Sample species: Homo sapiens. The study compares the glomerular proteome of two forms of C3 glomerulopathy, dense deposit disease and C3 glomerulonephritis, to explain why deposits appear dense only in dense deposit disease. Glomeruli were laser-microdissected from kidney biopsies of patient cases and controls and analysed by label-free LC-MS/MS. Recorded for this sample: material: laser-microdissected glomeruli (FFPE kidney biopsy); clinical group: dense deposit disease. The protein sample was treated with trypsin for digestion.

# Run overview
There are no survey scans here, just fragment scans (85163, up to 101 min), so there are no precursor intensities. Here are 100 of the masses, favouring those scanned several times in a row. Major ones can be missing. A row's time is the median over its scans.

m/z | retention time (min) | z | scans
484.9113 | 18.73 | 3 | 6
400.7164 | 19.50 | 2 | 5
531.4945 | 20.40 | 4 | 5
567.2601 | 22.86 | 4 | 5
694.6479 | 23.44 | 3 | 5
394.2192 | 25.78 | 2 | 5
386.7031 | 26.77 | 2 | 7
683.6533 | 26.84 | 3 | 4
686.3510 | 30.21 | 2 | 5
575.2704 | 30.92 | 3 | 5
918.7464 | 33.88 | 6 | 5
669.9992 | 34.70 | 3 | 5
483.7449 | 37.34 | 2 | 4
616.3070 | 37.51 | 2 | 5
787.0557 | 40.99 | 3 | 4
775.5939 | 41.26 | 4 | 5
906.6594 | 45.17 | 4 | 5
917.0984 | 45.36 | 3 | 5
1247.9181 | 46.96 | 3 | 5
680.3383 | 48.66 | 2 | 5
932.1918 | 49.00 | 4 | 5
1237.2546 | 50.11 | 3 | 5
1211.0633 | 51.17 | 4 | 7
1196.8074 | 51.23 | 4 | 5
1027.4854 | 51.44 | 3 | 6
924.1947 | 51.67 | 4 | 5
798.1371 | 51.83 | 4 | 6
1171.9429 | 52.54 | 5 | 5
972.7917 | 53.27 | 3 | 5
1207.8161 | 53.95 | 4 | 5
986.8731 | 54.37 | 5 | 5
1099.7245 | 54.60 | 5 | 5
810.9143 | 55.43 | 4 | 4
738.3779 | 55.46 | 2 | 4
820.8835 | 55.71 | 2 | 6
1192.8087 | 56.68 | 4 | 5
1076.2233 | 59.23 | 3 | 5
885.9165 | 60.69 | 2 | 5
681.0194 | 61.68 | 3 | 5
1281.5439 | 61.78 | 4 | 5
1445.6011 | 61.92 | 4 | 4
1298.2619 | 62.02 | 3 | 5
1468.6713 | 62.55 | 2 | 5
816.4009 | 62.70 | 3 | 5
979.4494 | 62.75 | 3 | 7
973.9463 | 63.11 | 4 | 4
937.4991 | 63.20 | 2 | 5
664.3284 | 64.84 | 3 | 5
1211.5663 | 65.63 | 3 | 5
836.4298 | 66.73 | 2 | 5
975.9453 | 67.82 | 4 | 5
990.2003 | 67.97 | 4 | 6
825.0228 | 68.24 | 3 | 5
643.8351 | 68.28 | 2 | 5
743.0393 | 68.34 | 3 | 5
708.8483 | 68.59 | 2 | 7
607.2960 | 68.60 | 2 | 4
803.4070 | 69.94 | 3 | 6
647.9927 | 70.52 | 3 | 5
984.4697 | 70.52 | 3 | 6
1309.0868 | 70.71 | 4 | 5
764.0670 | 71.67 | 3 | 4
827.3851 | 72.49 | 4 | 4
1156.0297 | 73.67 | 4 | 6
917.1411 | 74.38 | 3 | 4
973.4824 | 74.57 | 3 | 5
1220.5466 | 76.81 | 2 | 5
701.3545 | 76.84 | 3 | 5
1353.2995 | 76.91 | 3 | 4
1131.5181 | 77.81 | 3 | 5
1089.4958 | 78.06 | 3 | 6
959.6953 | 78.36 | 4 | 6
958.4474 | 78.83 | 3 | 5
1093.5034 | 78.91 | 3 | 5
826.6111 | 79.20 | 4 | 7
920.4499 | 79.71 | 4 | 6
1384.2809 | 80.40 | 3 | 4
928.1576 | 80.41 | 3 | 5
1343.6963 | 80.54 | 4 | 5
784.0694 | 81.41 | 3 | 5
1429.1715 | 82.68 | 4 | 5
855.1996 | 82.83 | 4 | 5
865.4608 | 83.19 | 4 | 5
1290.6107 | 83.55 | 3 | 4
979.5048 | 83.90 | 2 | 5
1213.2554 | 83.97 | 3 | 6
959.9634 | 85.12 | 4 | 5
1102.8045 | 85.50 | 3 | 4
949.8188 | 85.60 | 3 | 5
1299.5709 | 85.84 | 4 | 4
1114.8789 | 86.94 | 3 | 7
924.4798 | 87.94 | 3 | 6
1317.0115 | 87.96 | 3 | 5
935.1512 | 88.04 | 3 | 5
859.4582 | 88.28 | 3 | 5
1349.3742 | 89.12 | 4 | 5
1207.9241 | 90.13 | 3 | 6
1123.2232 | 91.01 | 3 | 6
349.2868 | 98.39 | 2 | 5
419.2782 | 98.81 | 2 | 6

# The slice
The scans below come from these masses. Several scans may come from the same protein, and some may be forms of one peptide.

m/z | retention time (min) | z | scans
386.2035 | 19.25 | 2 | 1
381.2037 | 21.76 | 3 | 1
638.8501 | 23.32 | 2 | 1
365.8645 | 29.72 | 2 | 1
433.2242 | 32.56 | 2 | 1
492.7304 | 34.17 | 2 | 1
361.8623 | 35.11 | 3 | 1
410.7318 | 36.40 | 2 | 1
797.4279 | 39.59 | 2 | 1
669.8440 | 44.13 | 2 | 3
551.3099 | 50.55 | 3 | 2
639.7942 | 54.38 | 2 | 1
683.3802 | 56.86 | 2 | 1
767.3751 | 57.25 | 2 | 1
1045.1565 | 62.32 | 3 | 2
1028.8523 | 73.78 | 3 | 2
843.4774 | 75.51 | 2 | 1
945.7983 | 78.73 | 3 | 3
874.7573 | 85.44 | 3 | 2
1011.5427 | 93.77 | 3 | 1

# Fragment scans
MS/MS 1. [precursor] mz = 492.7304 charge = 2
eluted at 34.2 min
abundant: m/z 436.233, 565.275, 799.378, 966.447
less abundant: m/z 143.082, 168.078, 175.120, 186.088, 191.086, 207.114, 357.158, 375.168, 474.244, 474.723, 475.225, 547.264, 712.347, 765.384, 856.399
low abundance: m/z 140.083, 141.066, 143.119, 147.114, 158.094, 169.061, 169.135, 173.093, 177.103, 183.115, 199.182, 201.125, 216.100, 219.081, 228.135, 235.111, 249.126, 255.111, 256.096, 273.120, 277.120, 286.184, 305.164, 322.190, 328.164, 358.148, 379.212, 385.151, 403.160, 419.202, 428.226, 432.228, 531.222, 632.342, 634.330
Proposed sequence: QGSFQ[+0.9840]GGFR, 0.99
From: Complement C4-A (C4A, P0C0L4) (or a close relative)
Peak assignments: 175.120 y1 +R; 322.190 y2 +F; 379.212 y3 +G; 436.233 y4 +G; 565.275 y5 +Q[+0.9840]; 712.347 y6 +F; 799.378 y7 +S; 856.399 y8 +G; 186.088 b2 +QG; 273.120 b3 +S; 305.164 y2-NH3; 419.202 y4-NH3; 168.078 b2-H2O; 169.061 b2-NH3; 255.111 b3-H2O; 256.096 b3-NH3; 403.160 b4-NH3; 531.222 b5-H2O; 158.094 a2; 207.114 internal-SF-CO; 235.111 internal-SF; 249.126 internal-FQ[+0.9840]-CO; 277.120 internal-FQ[+0.9840]

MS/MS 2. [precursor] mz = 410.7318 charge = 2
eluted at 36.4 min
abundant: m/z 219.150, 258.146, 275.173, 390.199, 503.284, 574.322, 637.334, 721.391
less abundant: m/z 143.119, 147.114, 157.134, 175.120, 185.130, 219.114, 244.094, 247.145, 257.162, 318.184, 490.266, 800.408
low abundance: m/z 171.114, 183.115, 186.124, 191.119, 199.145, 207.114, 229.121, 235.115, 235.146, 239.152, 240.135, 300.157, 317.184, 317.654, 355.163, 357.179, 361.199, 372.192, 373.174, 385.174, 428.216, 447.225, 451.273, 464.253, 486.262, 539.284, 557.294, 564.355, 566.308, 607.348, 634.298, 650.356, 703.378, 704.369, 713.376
Proposed sequence: VFALDQK, 0.99
From: Complement C4-A (C4A, P0C0L4) (or a close relative)
Peak assignments: 147.114 y1 +K; 275.173 y2 +Q; 390.199 y3 +D; 503.284 y4 +L; 574.322 y5 +A; 721.391 y6 +F; 361.199 y6^2+; 247.145 b2 +VF; 318.184 b3 +A; 257.162 y2-H2O; 258.146 y2-NH3; 372.192 y3-H2O; 373.174 y3-NH3; 486.262 y4-NH3; 557.294 y5-NH3; 703.378 y6-H2O; 704.369 y6-NH3; 219.150 a2; 157.134 internal-AL-CO; 185.130 internal-AL; 191.119 internal-FA-CO; 219.114 internal-FA; 229.121 internal-LD; 244.094 internal-DQ; 300.157 internal-ALD; 357.179 internal-LDQ; 428.216 internal-ALDQ; 447.225 internal-FALD

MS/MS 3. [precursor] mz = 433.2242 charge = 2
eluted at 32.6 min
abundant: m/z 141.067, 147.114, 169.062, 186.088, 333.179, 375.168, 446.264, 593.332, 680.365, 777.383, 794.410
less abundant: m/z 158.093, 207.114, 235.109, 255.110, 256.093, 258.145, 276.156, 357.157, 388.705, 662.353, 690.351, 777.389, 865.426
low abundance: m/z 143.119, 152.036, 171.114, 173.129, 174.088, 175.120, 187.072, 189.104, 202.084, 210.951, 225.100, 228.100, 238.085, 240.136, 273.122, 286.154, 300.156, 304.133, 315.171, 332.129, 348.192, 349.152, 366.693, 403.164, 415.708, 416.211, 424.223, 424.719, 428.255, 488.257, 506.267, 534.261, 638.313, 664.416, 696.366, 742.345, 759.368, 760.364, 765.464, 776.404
Proposed sequence: ANSFLGEK, 0.99
From: Complement C4-A (C4A, P0C0L4)
Peak assignments: 147.114 y1 +K; 276.156 y2 +E; 333.179 y3 +G; 446.264 y4 +L; 593.332 y5 +F; 680.365 y6 +S; 794.410 y7 +N; 186.088 b2 +AN; 273.122 b3 +S; 258.145 y2-H2O; 315.171 y3-H2O; 428.255 y4-H2O; 662.353 y6-H2O; 776.404 y7-H2O; 777.383 y7-NH3; 388.705 y7-H2O^2+; 169.062 b2-NH3; 255.110 b3-H2O; 256.093 b3-NH3; 403.164 b4-NH3; 158.093 a2; 424.223 precursor-H2O^2+; 143.119 internal-LG-CO; 171.114 internal-LG; 174.088 internal-NS-CO; 187.072 internal-GE; 202.084 internal-NS; 207.114 internal-SF-CO; 235.109 internal-SF; 300.156 internal-LGE; 348.192 internal-SFL; 349.152 internal-NSF

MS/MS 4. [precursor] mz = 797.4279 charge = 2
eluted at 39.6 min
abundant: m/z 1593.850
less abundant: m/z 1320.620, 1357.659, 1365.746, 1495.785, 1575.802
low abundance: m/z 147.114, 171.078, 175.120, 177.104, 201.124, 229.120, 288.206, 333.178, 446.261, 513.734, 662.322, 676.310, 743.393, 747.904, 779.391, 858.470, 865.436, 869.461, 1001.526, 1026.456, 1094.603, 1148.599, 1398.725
Proposed sequence: VEASISK[+14.0157]ANSFLGEK, 0.40
From: Complement C4-A (C4A, P0C0L4), if the peptide is right
Peak assignments: 147.114 y1 +K; 333.178 y3 +GE; 446.261 y4 +L; 865.436 y8; 1094.603 y10 +SK[+14.0157]; 1365.746 y13 +ASI; 747.904 y14^2+ +E; 229.120 b2 +VE; 1001.526 b10; 1148.599 b11 +F; 201.124 a2; 1593.850 precursor

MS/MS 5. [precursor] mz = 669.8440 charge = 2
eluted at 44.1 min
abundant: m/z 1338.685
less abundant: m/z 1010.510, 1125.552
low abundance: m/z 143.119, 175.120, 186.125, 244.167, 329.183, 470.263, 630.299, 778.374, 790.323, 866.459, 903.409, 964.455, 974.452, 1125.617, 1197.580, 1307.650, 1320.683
Proposed sequence: K[+14.0157]ADGSYAAWLSR, 0.40
From: Complement C4-A (C4A, P0C0L4) (or a close relative), if the peptide is right
Peak assignments: 175.120 y1 +R; 866.459 y7; 1010.510 y9 +GS; 1125.552 y10 +D; 329.183 b3 +K[+14.0157]AD; 778.374 b8; 964.455 b9 +W; 1338.685 precursor

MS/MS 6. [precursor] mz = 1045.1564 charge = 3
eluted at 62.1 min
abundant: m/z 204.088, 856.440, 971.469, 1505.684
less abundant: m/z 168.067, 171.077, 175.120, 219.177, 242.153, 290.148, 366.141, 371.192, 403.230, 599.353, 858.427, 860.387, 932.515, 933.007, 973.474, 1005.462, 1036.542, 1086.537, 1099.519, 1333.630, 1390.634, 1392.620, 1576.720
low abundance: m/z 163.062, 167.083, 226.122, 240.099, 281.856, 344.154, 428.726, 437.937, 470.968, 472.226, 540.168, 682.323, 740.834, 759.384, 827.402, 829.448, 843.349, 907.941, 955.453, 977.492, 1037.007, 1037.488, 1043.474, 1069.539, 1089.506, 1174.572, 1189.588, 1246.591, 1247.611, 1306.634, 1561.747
Proposed sequence: LQETSN[+0.9840]WLLSQQQADGSFQDPC[+57.0215]PVLDR, 0.90
From: Complement C4-A (C4A, P0C0L4)
Peak assignments: 175.120 y1 +R; 290.148 y2 +D; 403.230 y3 +L; 599.353 y5 +PV; 759.384 y6 +C[+57.0215]; 856.440 y7 +P; 428.726 y7^2+; 971.469 y8 +D; 1099.519 y9 +Q; 1246.591 y10 +F; 1333.630 y11 +S; 1390.634 y12 +G; 1505.684 y13 +D; 1576.720 y14 +A; 242.153 b2 +LQ; 371.192 b3 +E; 860.387 b7; 973.474 b8 +L; 1086.537 b9 +L; 843.349 b7-NH3; 955.453 b8-H2O; 1069.539 b9-NH3; 682.323 internal-PC[+57.0215]PVLD

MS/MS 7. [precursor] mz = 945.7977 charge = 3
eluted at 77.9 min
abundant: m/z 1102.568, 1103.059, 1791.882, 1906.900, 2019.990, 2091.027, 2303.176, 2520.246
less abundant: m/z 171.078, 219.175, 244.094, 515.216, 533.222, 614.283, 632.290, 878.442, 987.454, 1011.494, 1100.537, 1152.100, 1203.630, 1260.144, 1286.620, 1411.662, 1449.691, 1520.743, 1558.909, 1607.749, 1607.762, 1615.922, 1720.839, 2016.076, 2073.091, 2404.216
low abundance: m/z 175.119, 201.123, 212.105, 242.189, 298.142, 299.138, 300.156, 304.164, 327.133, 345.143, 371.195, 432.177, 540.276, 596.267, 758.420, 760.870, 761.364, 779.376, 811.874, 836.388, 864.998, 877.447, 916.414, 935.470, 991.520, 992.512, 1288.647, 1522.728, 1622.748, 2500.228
Proposed sequence: STQDTVIALDALSAYWIASH[+57.0215]TTEER, 0.65; STQDTVIALDALSAYWIASHTTE[+57.0215]ER, 0.10
The fragments leave the site open.
From: Complement C4-A (C4A, P0C0L4) (or a close relative), if the peptide is right
Peak assignments (top candidate): 175.119 y1 +R; 304.164 y2 +E; 916.414 y7; 987.454 y8 +A; 1100.537 y9 +I; 1286.620 y10 +W; 1449.691 y11 +Y; 1520.743 y12 +A; 760.870 y12^2+; 1607.749 y13 +S; 1720.839 y14 +L; 1791.882 y15 +A; 1906.900 y16 +D; 2019.990 y17 +L; 2091.027 y18 +A; 1102.568 y19^2+ +I; 2303.176 y20 +V; 1152.100 y20^2+; 2404.216 y21 +T; 1260.144 y22^2+ +D; 432.177 b4; 533.222 b5 +T; 632.290 b6 +V; 171.078 b2-H2O; 299.138 b3-H2O; 515.216 b5-H2O; 614.283 b6-H2O; 201.123 internal-TV; 244.094 internal-QD; 300.156 internal-ALD; 327.133 internal-TQD-H2O; 345.143 internal-TQD; 371.195 internal-ALDA

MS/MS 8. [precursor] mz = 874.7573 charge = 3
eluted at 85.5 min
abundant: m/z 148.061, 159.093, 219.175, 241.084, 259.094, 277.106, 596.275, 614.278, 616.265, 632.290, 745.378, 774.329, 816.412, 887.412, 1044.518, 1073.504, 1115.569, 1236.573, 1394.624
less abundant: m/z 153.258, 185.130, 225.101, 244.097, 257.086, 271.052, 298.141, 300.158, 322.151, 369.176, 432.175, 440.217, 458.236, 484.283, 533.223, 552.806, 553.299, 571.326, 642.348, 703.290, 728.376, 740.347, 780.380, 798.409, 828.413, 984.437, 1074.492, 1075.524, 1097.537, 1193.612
Proposed sequence: STQDTVIALDALSAYWIASHTTEE, 0.99
From: Complement C4-A (C4A, P0C0L4) (or a close relative)
Peak assignments: 148.061 y1 +E; 277.106 y2 +E; 616.265 y5 +HTT; 703.290 y6 +S; 774.329 y7 +A; 887.412 y8 +I; 1073.504 y9 +W; 1236.573 y10 +Y; 1394.624 y12 +SA; 432.175 b4; 533.223 b5 +T; 632.290 b6 +V; 745.378 b7 +I; 816.412 b8 +A; 1044.518 b10 +LD; 1115.569 b11 +A; 259.094 y2-H2O; 614.278 b6-H2O; 798.409 b8-H2O; 1097.537 b11-H2O; 185.130 internal-IA; 225.101 internal-SH; 300.158 internal-ALD; 159.093 imm(W)

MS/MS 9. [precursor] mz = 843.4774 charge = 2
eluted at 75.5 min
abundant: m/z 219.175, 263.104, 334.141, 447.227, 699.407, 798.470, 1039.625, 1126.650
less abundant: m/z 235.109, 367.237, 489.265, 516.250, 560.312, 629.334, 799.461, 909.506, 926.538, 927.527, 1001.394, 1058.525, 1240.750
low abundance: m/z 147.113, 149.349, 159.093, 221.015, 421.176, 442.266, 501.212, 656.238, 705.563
Proposed sequence: DFALLSLQVPLK[+27.9949]DAK, 0.90
From: Complement C4-A (C4A, P0C0L4) (or a close relative)
Peak assignments: 147.113 y1 +K; 489.265 y4 +K[+27.9949]DA; 699.407 y6 +PL; 798.470 y7 +V; 926.538 y8 +Q; 1039.625 y9 +L; 1126.650 y10 +S; 263.104 b2 +DF; 334.141 b3 +A; 447.227 b4 +L; 560.312 b5 +L; 909.506 y8-NH3; 629.334 b6-H2O; 235.109 a2; 367.237 internal-PLK[+27.9949]; 442.266 internal-LSLQ

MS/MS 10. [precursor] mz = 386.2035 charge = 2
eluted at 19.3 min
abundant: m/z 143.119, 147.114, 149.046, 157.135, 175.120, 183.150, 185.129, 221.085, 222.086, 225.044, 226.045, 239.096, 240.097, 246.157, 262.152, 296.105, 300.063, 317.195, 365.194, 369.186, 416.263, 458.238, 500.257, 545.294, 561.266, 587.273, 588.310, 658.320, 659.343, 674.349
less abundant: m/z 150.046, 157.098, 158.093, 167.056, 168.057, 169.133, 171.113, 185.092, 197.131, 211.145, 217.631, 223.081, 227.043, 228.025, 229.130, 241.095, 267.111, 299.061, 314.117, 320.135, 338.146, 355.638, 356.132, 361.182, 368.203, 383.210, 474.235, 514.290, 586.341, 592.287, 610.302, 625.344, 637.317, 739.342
Proposed sequence: IAEPDAR, 0.95
From: Cysteine-rich motor neuron 1 protein (CRIM1, Q9NZV1)
Peak assignments: 175.120 y1 +R; 246.157 y2 +A; 361.182 y3 +D; 458.238 y4 +P; 587.273 y5 +E; 658.320 y6 +A; 185.129 b2 +IA; 158.093 y1-NH3; 229.130 y2-NH3; 157.135 a2

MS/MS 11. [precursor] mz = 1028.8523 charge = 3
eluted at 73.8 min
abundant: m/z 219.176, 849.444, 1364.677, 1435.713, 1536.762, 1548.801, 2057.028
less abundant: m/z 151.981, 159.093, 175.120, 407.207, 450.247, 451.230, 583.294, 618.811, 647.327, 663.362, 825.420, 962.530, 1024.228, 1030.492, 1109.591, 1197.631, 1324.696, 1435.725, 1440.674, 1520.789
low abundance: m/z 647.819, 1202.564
Proposed sequence: SYRPGPGAGPGPAAGAALPDQSFLWNVFQR, 0.90
From: Programmed cell death protein 6 (PDCD6, O75340)
Peak assignments: 175.120 y1 +R; 450.247 y3 +FQ; 663.362 y5 +NV; 849.444 y6 +W; 962.530 y7 +L; 1109.591 y8 +F; 1324.696 y10 +QS; 1536.762 y12 +PD; 825.420 y13^2+ +L; 407.207 b3 +SYR; 583.294 b13^2+; 618.811 b14^2+ +A; 647.327 b15^2+ +G; 1364.677 b16 +A; 1435.713 b17 +A; 1548.801 b18 +L; 451.230 internal-PGPAAG; 159.093 imm(W)

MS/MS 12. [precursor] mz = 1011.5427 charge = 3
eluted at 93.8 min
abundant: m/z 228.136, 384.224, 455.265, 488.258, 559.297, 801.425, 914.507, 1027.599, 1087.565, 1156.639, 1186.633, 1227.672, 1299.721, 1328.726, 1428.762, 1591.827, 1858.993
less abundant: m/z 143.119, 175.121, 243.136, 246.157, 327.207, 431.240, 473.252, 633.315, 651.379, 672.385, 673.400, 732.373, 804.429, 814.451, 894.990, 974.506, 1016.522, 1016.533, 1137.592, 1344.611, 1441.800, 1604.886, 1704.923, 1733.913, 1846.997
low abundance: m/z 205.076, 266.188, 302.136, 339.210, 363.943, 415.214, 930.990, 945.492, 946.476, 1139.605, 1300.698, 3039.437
Proposed sequence: [+57.0215]-IGVGAPVYMAAVLEYLTAEILELAGNAAR, 0.70
From: Core histone macro-H2A.1 (MACROH2A1, O75367), if the peptide is right
Peak assignments: 175.121 y1 +R; 246.157 y2 +A; 431.240 y4 +NA; 488.258 y5 +G; 559.297 y6 +A; 672.385 y7 +L; 801.425 y8 +E; 914.507 y9 +L; 1027.599 y10 +I; 1156.639 y11 +E; 1227.672 y12 +A; 1328.726 y13 +T; 1441.800 y14 +L; 1604.886 y15 +Y; 1733.913 y16 +E; 1846.997 y17 +L; 228.136 b2 +[+57.0215]-IG; 327.207 b3 +V; 384.224 b4 +G; 455.265 b5 +A; 651.379 b7 +PV; 814.451 b8 +Y; 945.492 b9 +M; 1016.522 b10 +A; 1087.565 b11 +A; 1186.633 b12 +V; 1299.721 b13 +L; 1428.762 b14 +E; 1591.827 b15 +Y; 1704.923 b16 +L; 1139.605 y11-NH3; 1858.993 b18-H2O; 143.119 a1; 243.136 internal-LE; 302.136 internal-TAE

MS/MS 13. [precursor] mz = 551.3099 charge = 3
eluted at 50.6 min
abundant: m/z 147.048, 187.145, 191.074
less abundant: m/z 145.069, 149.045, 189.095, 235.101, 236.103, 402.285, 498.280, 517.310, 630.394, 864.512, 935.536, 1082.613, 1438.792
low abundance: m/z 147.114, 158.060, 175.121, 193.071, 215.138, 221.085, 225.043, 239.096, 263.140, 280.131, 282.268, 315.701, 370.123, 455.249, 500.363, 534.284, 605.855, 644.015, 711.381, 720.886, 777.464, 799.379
Proposed sequence: VLNDKFASFIDKVR, 0.99
From: Keratin, type II cytoskeletal 74 (KRT74, Q7RTS7) (or a close relative), a common contaminant
Peak assignments: 175.121 y1 +R; 402.285 y3 +KV; 517.310 y4 +D; 630.394 y5 +I; 315.701 y5^2+; 777.464 y6 +F; 864.512 y7 +S; 935.536 y8 +A; 1082.613 y9 +F; 605.855 y10^2+ +K; 711.381 y12-H2O^2+

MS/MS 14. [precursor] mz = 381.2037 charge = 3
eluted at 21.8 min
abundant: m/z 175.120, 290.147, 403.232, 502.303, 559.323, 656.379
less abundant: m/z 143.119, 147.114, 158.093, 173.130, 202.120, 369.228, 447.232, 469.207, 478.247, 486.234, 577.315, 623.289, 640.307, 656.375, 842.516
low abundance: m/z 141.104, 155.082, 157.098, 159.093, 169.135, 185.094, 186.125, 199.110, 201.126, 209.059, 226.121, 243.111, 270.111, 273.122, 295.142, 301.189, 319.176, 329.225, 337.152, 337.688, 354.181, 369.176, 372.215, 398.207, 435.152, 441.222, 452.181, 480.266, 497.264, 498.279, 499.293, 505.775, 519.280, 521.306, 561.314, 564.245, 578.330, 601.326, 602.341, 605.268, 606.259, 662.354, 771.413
Proposed sequence: NQKDPGVLDR, 0.99
From: Protein S100-A11 (S100A11, P31949)
Peak assignments: 175.120 y1 +R; 290.147 y2 +D; 403.232 y3 +L; 202.120 y3^2+; 502.303 y4 +V; 559.323 y5 +G; 656.375 y6 +P; 243.111 b2 +NQ; 486.234 b4 +KD; 640.307 b6 +PG; 158.093 y1-NH3; 273.122 y2-NH3; 505.775 y9-NH3^2+; 354.181 b3-NH3; 469.207 b4-NH3; 155.082 internal-PG; 157.098 internal-GV; 270.111 internal-DPG; 398.207 internal-KDPG

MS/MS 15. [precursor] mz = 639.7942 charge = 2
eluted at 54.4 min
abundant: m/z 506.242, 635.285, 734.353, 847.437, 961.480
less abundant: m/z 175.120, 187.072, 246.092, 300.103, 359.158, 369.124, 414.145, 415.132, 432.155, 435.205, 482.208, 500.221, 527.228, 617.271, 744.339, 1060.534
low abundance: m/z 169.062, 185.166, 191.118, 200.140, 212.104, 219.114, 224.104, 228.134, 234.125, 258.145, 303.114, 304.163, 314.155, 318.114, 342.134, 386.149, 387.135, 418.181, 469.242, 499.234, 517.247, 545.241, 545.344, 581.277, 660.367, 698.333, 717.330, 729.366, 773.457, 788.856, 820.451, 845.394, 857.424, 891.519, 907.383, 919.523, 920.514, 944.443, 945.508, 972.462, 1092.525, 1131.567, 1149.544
Proposed sequence: EGMNIVEAMER, 0.99
From: Peptidyl-prolyl cis-trans isomerase A (PPIA, P62937)
Peak assignments: 175.120 y1 +R; 304.163 y2 +E; 435.205 y3 +M; 506.242 y4 +A; 635.285 y5 +E; 734.353 y6 +V; 847.437 y7 +I; 961.480 y8 +N; 1092.525 y9 +M; 1149.544 y10 +G; 187.072 b2 +EG; 318.114 b3 +M; 432.155 b4 +N; 545.241 b5 +I; 418.181 y3-NH3; 617.271 y5-H2O; 717.330 y6-NH3; 169.062 b2-H2O; 300.103 b3-H2O; 414.145 b4-H2O; 415.132 b4-NH3; 527.228 b5-H2O; 517.247 a5; 200.140 internal-NI-CO; 228.134 internal-NI; 246.092 internal-MN; 303.114 internal-GMN

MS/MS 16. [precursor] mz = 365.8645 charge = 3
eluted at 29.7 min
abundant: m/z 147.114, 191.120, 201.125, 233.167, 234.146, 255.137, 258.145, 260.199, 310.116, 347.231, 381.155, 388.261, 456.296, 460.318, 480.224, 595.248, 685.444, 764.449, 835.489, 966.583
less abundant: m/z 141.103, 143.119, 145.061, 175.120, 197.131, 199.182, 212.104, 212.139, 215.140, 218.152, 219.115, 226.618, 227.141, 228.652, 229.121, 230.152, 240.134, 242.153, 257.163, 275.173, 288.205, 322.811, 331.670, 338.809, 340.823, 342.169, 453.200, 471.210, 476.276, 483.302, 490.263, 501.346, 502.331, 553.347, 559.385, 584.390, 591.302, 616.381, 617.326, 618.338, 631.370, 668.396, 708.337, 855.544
Proposed sequence: [+57.0215]-DHAVDLIQK, 0.40; DH[+57.0215]AVDLIQK, 0.35
The fragments leave the site open.
From: Complement C4-A (C4A, P0C0L4) (or a close relative), if the peptide is right
Peak assignments (top candidate): 147.114 y1 +K; 275.173 y2 +Q; 388.261 y3 +I; 501.346 y4 +L; 616.381 y5 +D; 310.116 b2 +[+57.0215]-DH; 381.155 b3 +A; 480.224 b4 +V; 595.248 b5 +D; 708.337 b6 +L; 257.163 y2-H2O; 258.145 y2-NH3; 145.061 a1

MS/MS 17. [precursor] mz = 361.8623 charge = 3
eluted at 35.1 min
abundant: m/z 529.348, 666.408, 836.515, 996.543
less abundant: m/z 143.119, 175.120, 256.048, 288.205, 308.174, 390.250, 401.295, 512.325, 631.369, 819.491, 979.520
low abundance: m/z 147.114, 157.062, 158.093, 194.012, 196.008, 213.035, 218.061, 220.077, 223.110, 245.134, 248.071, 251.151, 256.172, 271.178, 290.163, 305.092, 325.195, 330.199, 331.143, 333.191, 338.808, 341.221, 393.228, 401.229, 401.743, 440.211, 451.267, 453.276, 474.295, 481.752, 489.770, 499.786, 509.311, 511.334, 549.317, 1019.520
Proposed sequence: SC[+57.0215]GLHQLLR, 0.99
From: Complement C4-A (C4A, P0C0L4) (or a close relative)
Peak assignments: 175.120 y1 +R; 288.205 y2 +L; 529.348 y4 +QL; 666.408 y5 +H; 390.250 y6^2+ +L; 836.515 y7 +G; 996.543 y8 +C[+57.0215]; 248.071 b2 +SC[+57.0215]; 305.092 b3 +G; 158.093 y1-NH3; 271.178 y2-NH3; 511.334 y4-H2O; 512.325 y4-NH3; 325.195 y5-NH3^2+; 819.491 y7-NH3; 979.520 y8-NH3; 220.077 a2; 218.061 internal-C[+57.0215]G; 251.151 internal-LH; 308.174 internal-GLH; 331.143 internal-C[+57.0215]GL

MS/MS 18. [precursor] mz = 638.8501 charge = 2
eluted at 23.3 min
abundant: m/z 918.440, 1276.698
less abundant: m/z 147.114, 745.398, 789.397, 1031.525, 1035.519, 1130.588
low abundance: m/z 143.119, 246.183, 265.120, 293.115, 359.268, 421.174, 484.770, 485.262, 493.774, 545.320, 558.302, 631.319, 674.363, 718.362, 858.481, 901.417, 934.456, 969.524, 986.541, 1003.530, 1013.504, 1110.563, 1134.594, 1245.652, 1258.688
Proposed sequence: TRSIMAEELVK, 0.90
From: TATA element modulatory factor (TMF1, P82094)
Peak assignments: 147.114 y1 +K; 246.183 y2 +V; 359.268 y3 +L; 789.397 b7; 918.440 b8 +E; 1031.525 b9 +L; 1130.588 b10 +V; 901.417 b8-NH3; 1003.530 a9; 1276.698 precursor

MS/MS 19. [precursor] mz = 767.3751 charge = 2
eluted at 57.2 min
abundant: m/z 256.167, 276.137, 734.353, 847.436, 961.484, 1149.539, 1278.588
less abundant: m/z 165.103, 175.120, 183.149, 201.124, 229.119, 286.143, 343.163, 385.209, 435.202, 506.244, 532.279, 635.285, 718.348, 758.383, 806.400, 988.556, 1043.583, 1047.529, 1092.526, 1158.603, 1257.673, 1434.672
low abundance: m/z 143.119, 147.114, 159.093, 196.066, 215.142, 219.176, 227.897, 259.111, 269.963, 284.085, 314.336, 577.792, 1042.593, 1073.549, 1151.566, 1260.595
Compared with scan 15, the neutral mass is about 255.16 Da heavier. Recurring here: that scan's y3, y4, y5, y6, y7, y8, y9 and y10.
Proposed sequence: VK[+27.9949]EGMNIVEAMER, 0.90
From: Peptidyl-prolyl cis-trans isomerase A (PPIA, P62937)
Peak assignments: 175.120 y1 +R; 435.202 y3 +ME; 506.244 y4 +A; 635.285 y5 +E; 734.353 y6 +V; 847.436 y7 +I; 961.484 y8 +N; 1092.526 y9 +M; 1149.539 y10 +G; 1278.588 y11 +E; 1434.672 y12 +K[+27.9949]; 256.167 b2 +VK[+27.9949]; 385.209 b3 +E; 201.124 internal-VE-CO; 229.119 internal-VE; 286.143 internal-K[+27.9949]E; 343.163 internal-K[+27.9949]EG

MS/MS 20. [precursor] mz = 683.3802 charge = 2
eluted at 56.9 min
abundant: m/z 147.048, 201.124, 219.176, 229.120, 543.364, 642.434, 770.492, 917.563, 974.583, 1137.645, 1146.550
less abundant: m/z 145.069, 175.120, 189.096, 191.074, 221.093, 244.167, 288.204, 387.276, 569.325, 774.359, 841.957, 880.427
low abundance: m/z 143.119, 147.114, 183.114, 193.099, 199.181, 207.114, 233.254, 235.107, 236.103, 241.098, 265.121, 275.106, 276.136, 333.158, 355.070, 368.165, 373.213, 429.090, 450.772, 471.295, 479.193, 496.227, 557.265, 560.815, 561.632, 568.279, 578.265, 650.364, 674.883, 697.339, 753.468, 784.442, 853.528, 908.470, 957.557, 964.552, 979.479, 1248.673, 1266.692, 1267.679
Proposed sequence: VEYGFQVK[+27.9949]VLR, 0.90
From: Complement C4-A (C4A, P0C0L4) (or a close relative)
Peak assignments: 175.120 y1 +R; 288.204 y2 +L; 387.276 y3 +V; 543.364 y4 +K[+27.9949]; 642.434 y5 +V; 770.492 y6 +Q; 917.563 y7 +F; 974.583 y8 +G; 1137.645 y9 +Y; 569.325 y9^2+; 1266.692 y10 +E; 229.120 b2 +VE; 753.468 y6-NH3; 450.772 y7-NH3^2+; 957.557 y8-NH3; 560.815 y9-NH3^2+; 1248.673 y10-H2O; 578.265 b5-H2O; 201.124 a2; 193.099 internal-YG-CO; 221.093 internal-YG; 276.136 internal-FQ; 333.158 internal-GFQ; 368.165 internal-YGF

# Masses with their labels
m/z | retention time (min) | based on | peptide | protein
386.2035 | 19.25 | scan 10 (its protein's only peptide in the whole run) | IAEPDAR | CRIM1 (rests on one peptide)
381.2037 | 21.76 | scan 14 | NQKDPGVLDR | S100A11
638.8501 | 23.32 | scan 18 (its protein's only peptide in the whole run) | TRSIMAEELVK | TMF1 (rests on one peptide)
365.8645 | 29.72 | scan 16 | [+57.0215]-DHAVDLIQK (only a guess) | C4A (or a close relative), if the peptide is right
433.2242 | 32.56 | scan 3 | ANSFLGEK | C4A
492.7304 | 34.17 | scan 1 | QGSFQ[+0.9840]GGFR | C4A (or a close relative)
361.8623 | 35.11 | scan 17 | SC[+57.0215]GLHQLLR | C4A (or a close relative)
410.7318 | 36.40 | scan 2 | VFALDQK | C4A (or a close relative)
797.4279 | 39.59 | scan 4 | VEASISK[+14.0157]ANSFLGEK (only a guess) | C4A, if the peptide is right
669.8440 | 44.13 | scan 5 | K[+14.0157]ADGSYAAWLSR (only a guess) | C4A (or a close relative), if the peptide is right
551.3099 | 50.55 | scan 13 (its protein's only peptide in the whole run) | VLNDKFASFIDKVR | KRT74 (or a close relative), a contaminant (rests on one peptide)
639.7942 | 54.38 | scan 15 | EGMNIVEAMER | PPIA
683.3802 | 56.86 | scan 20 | VEYGFQVK[+27.9949]VLR | C4A (or a close relative)
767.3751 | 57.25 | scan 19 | VK[+27.9949]EGMNIVEAMER | PPIA
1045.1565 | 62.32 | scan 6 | LQETSN[+0.9840]WLLSQQQADGSFQDPC[+57.0215]PVLDR | C4A
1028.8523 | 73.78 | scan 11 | SYRPGPGAGPGPAAGAALPDQSFLWNVFQR | PDCD6
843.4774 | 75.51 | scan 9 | DFALLSLQVPLK[+27.9949]DAK | C4A (or a close relative)
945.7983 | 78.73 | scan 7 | STQDTVIALDALSAYWIASH[+57.0215]TTEER (uncertain) | C4A (or a close relative), if the peptide is right
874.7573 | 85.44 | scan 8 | STQDTVIALDALSAYWIASHTTEE | C4A (or a close relative)
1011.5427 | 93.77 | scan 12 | [+57.0215]-IGVGAPVYMAAVLEYLTAEILELAGNAAR (uncertain) | MACROH2A1, if the peptide is right

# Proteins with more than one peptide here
- Scans 1, 2, 3, 6, 8, 9, 17 and 20: 8 peptides of Complement C4-A (C4A, P0C0L4). These scans cover residues 81-104, 160-166, 1100-1126, 1175-1182, 1292-1324 and 1623-1633 of its 1744 residues. 6 of the peptides could also come from a close relative. Scans 4, 5, 7 and 16 may belong here too.
- Scans 15 and 19: 2 peptides of Peptidyl-prolyl cis-trans isomerase A (PPIA, P62937). These scans cover residues 132-144 of its 165 residues.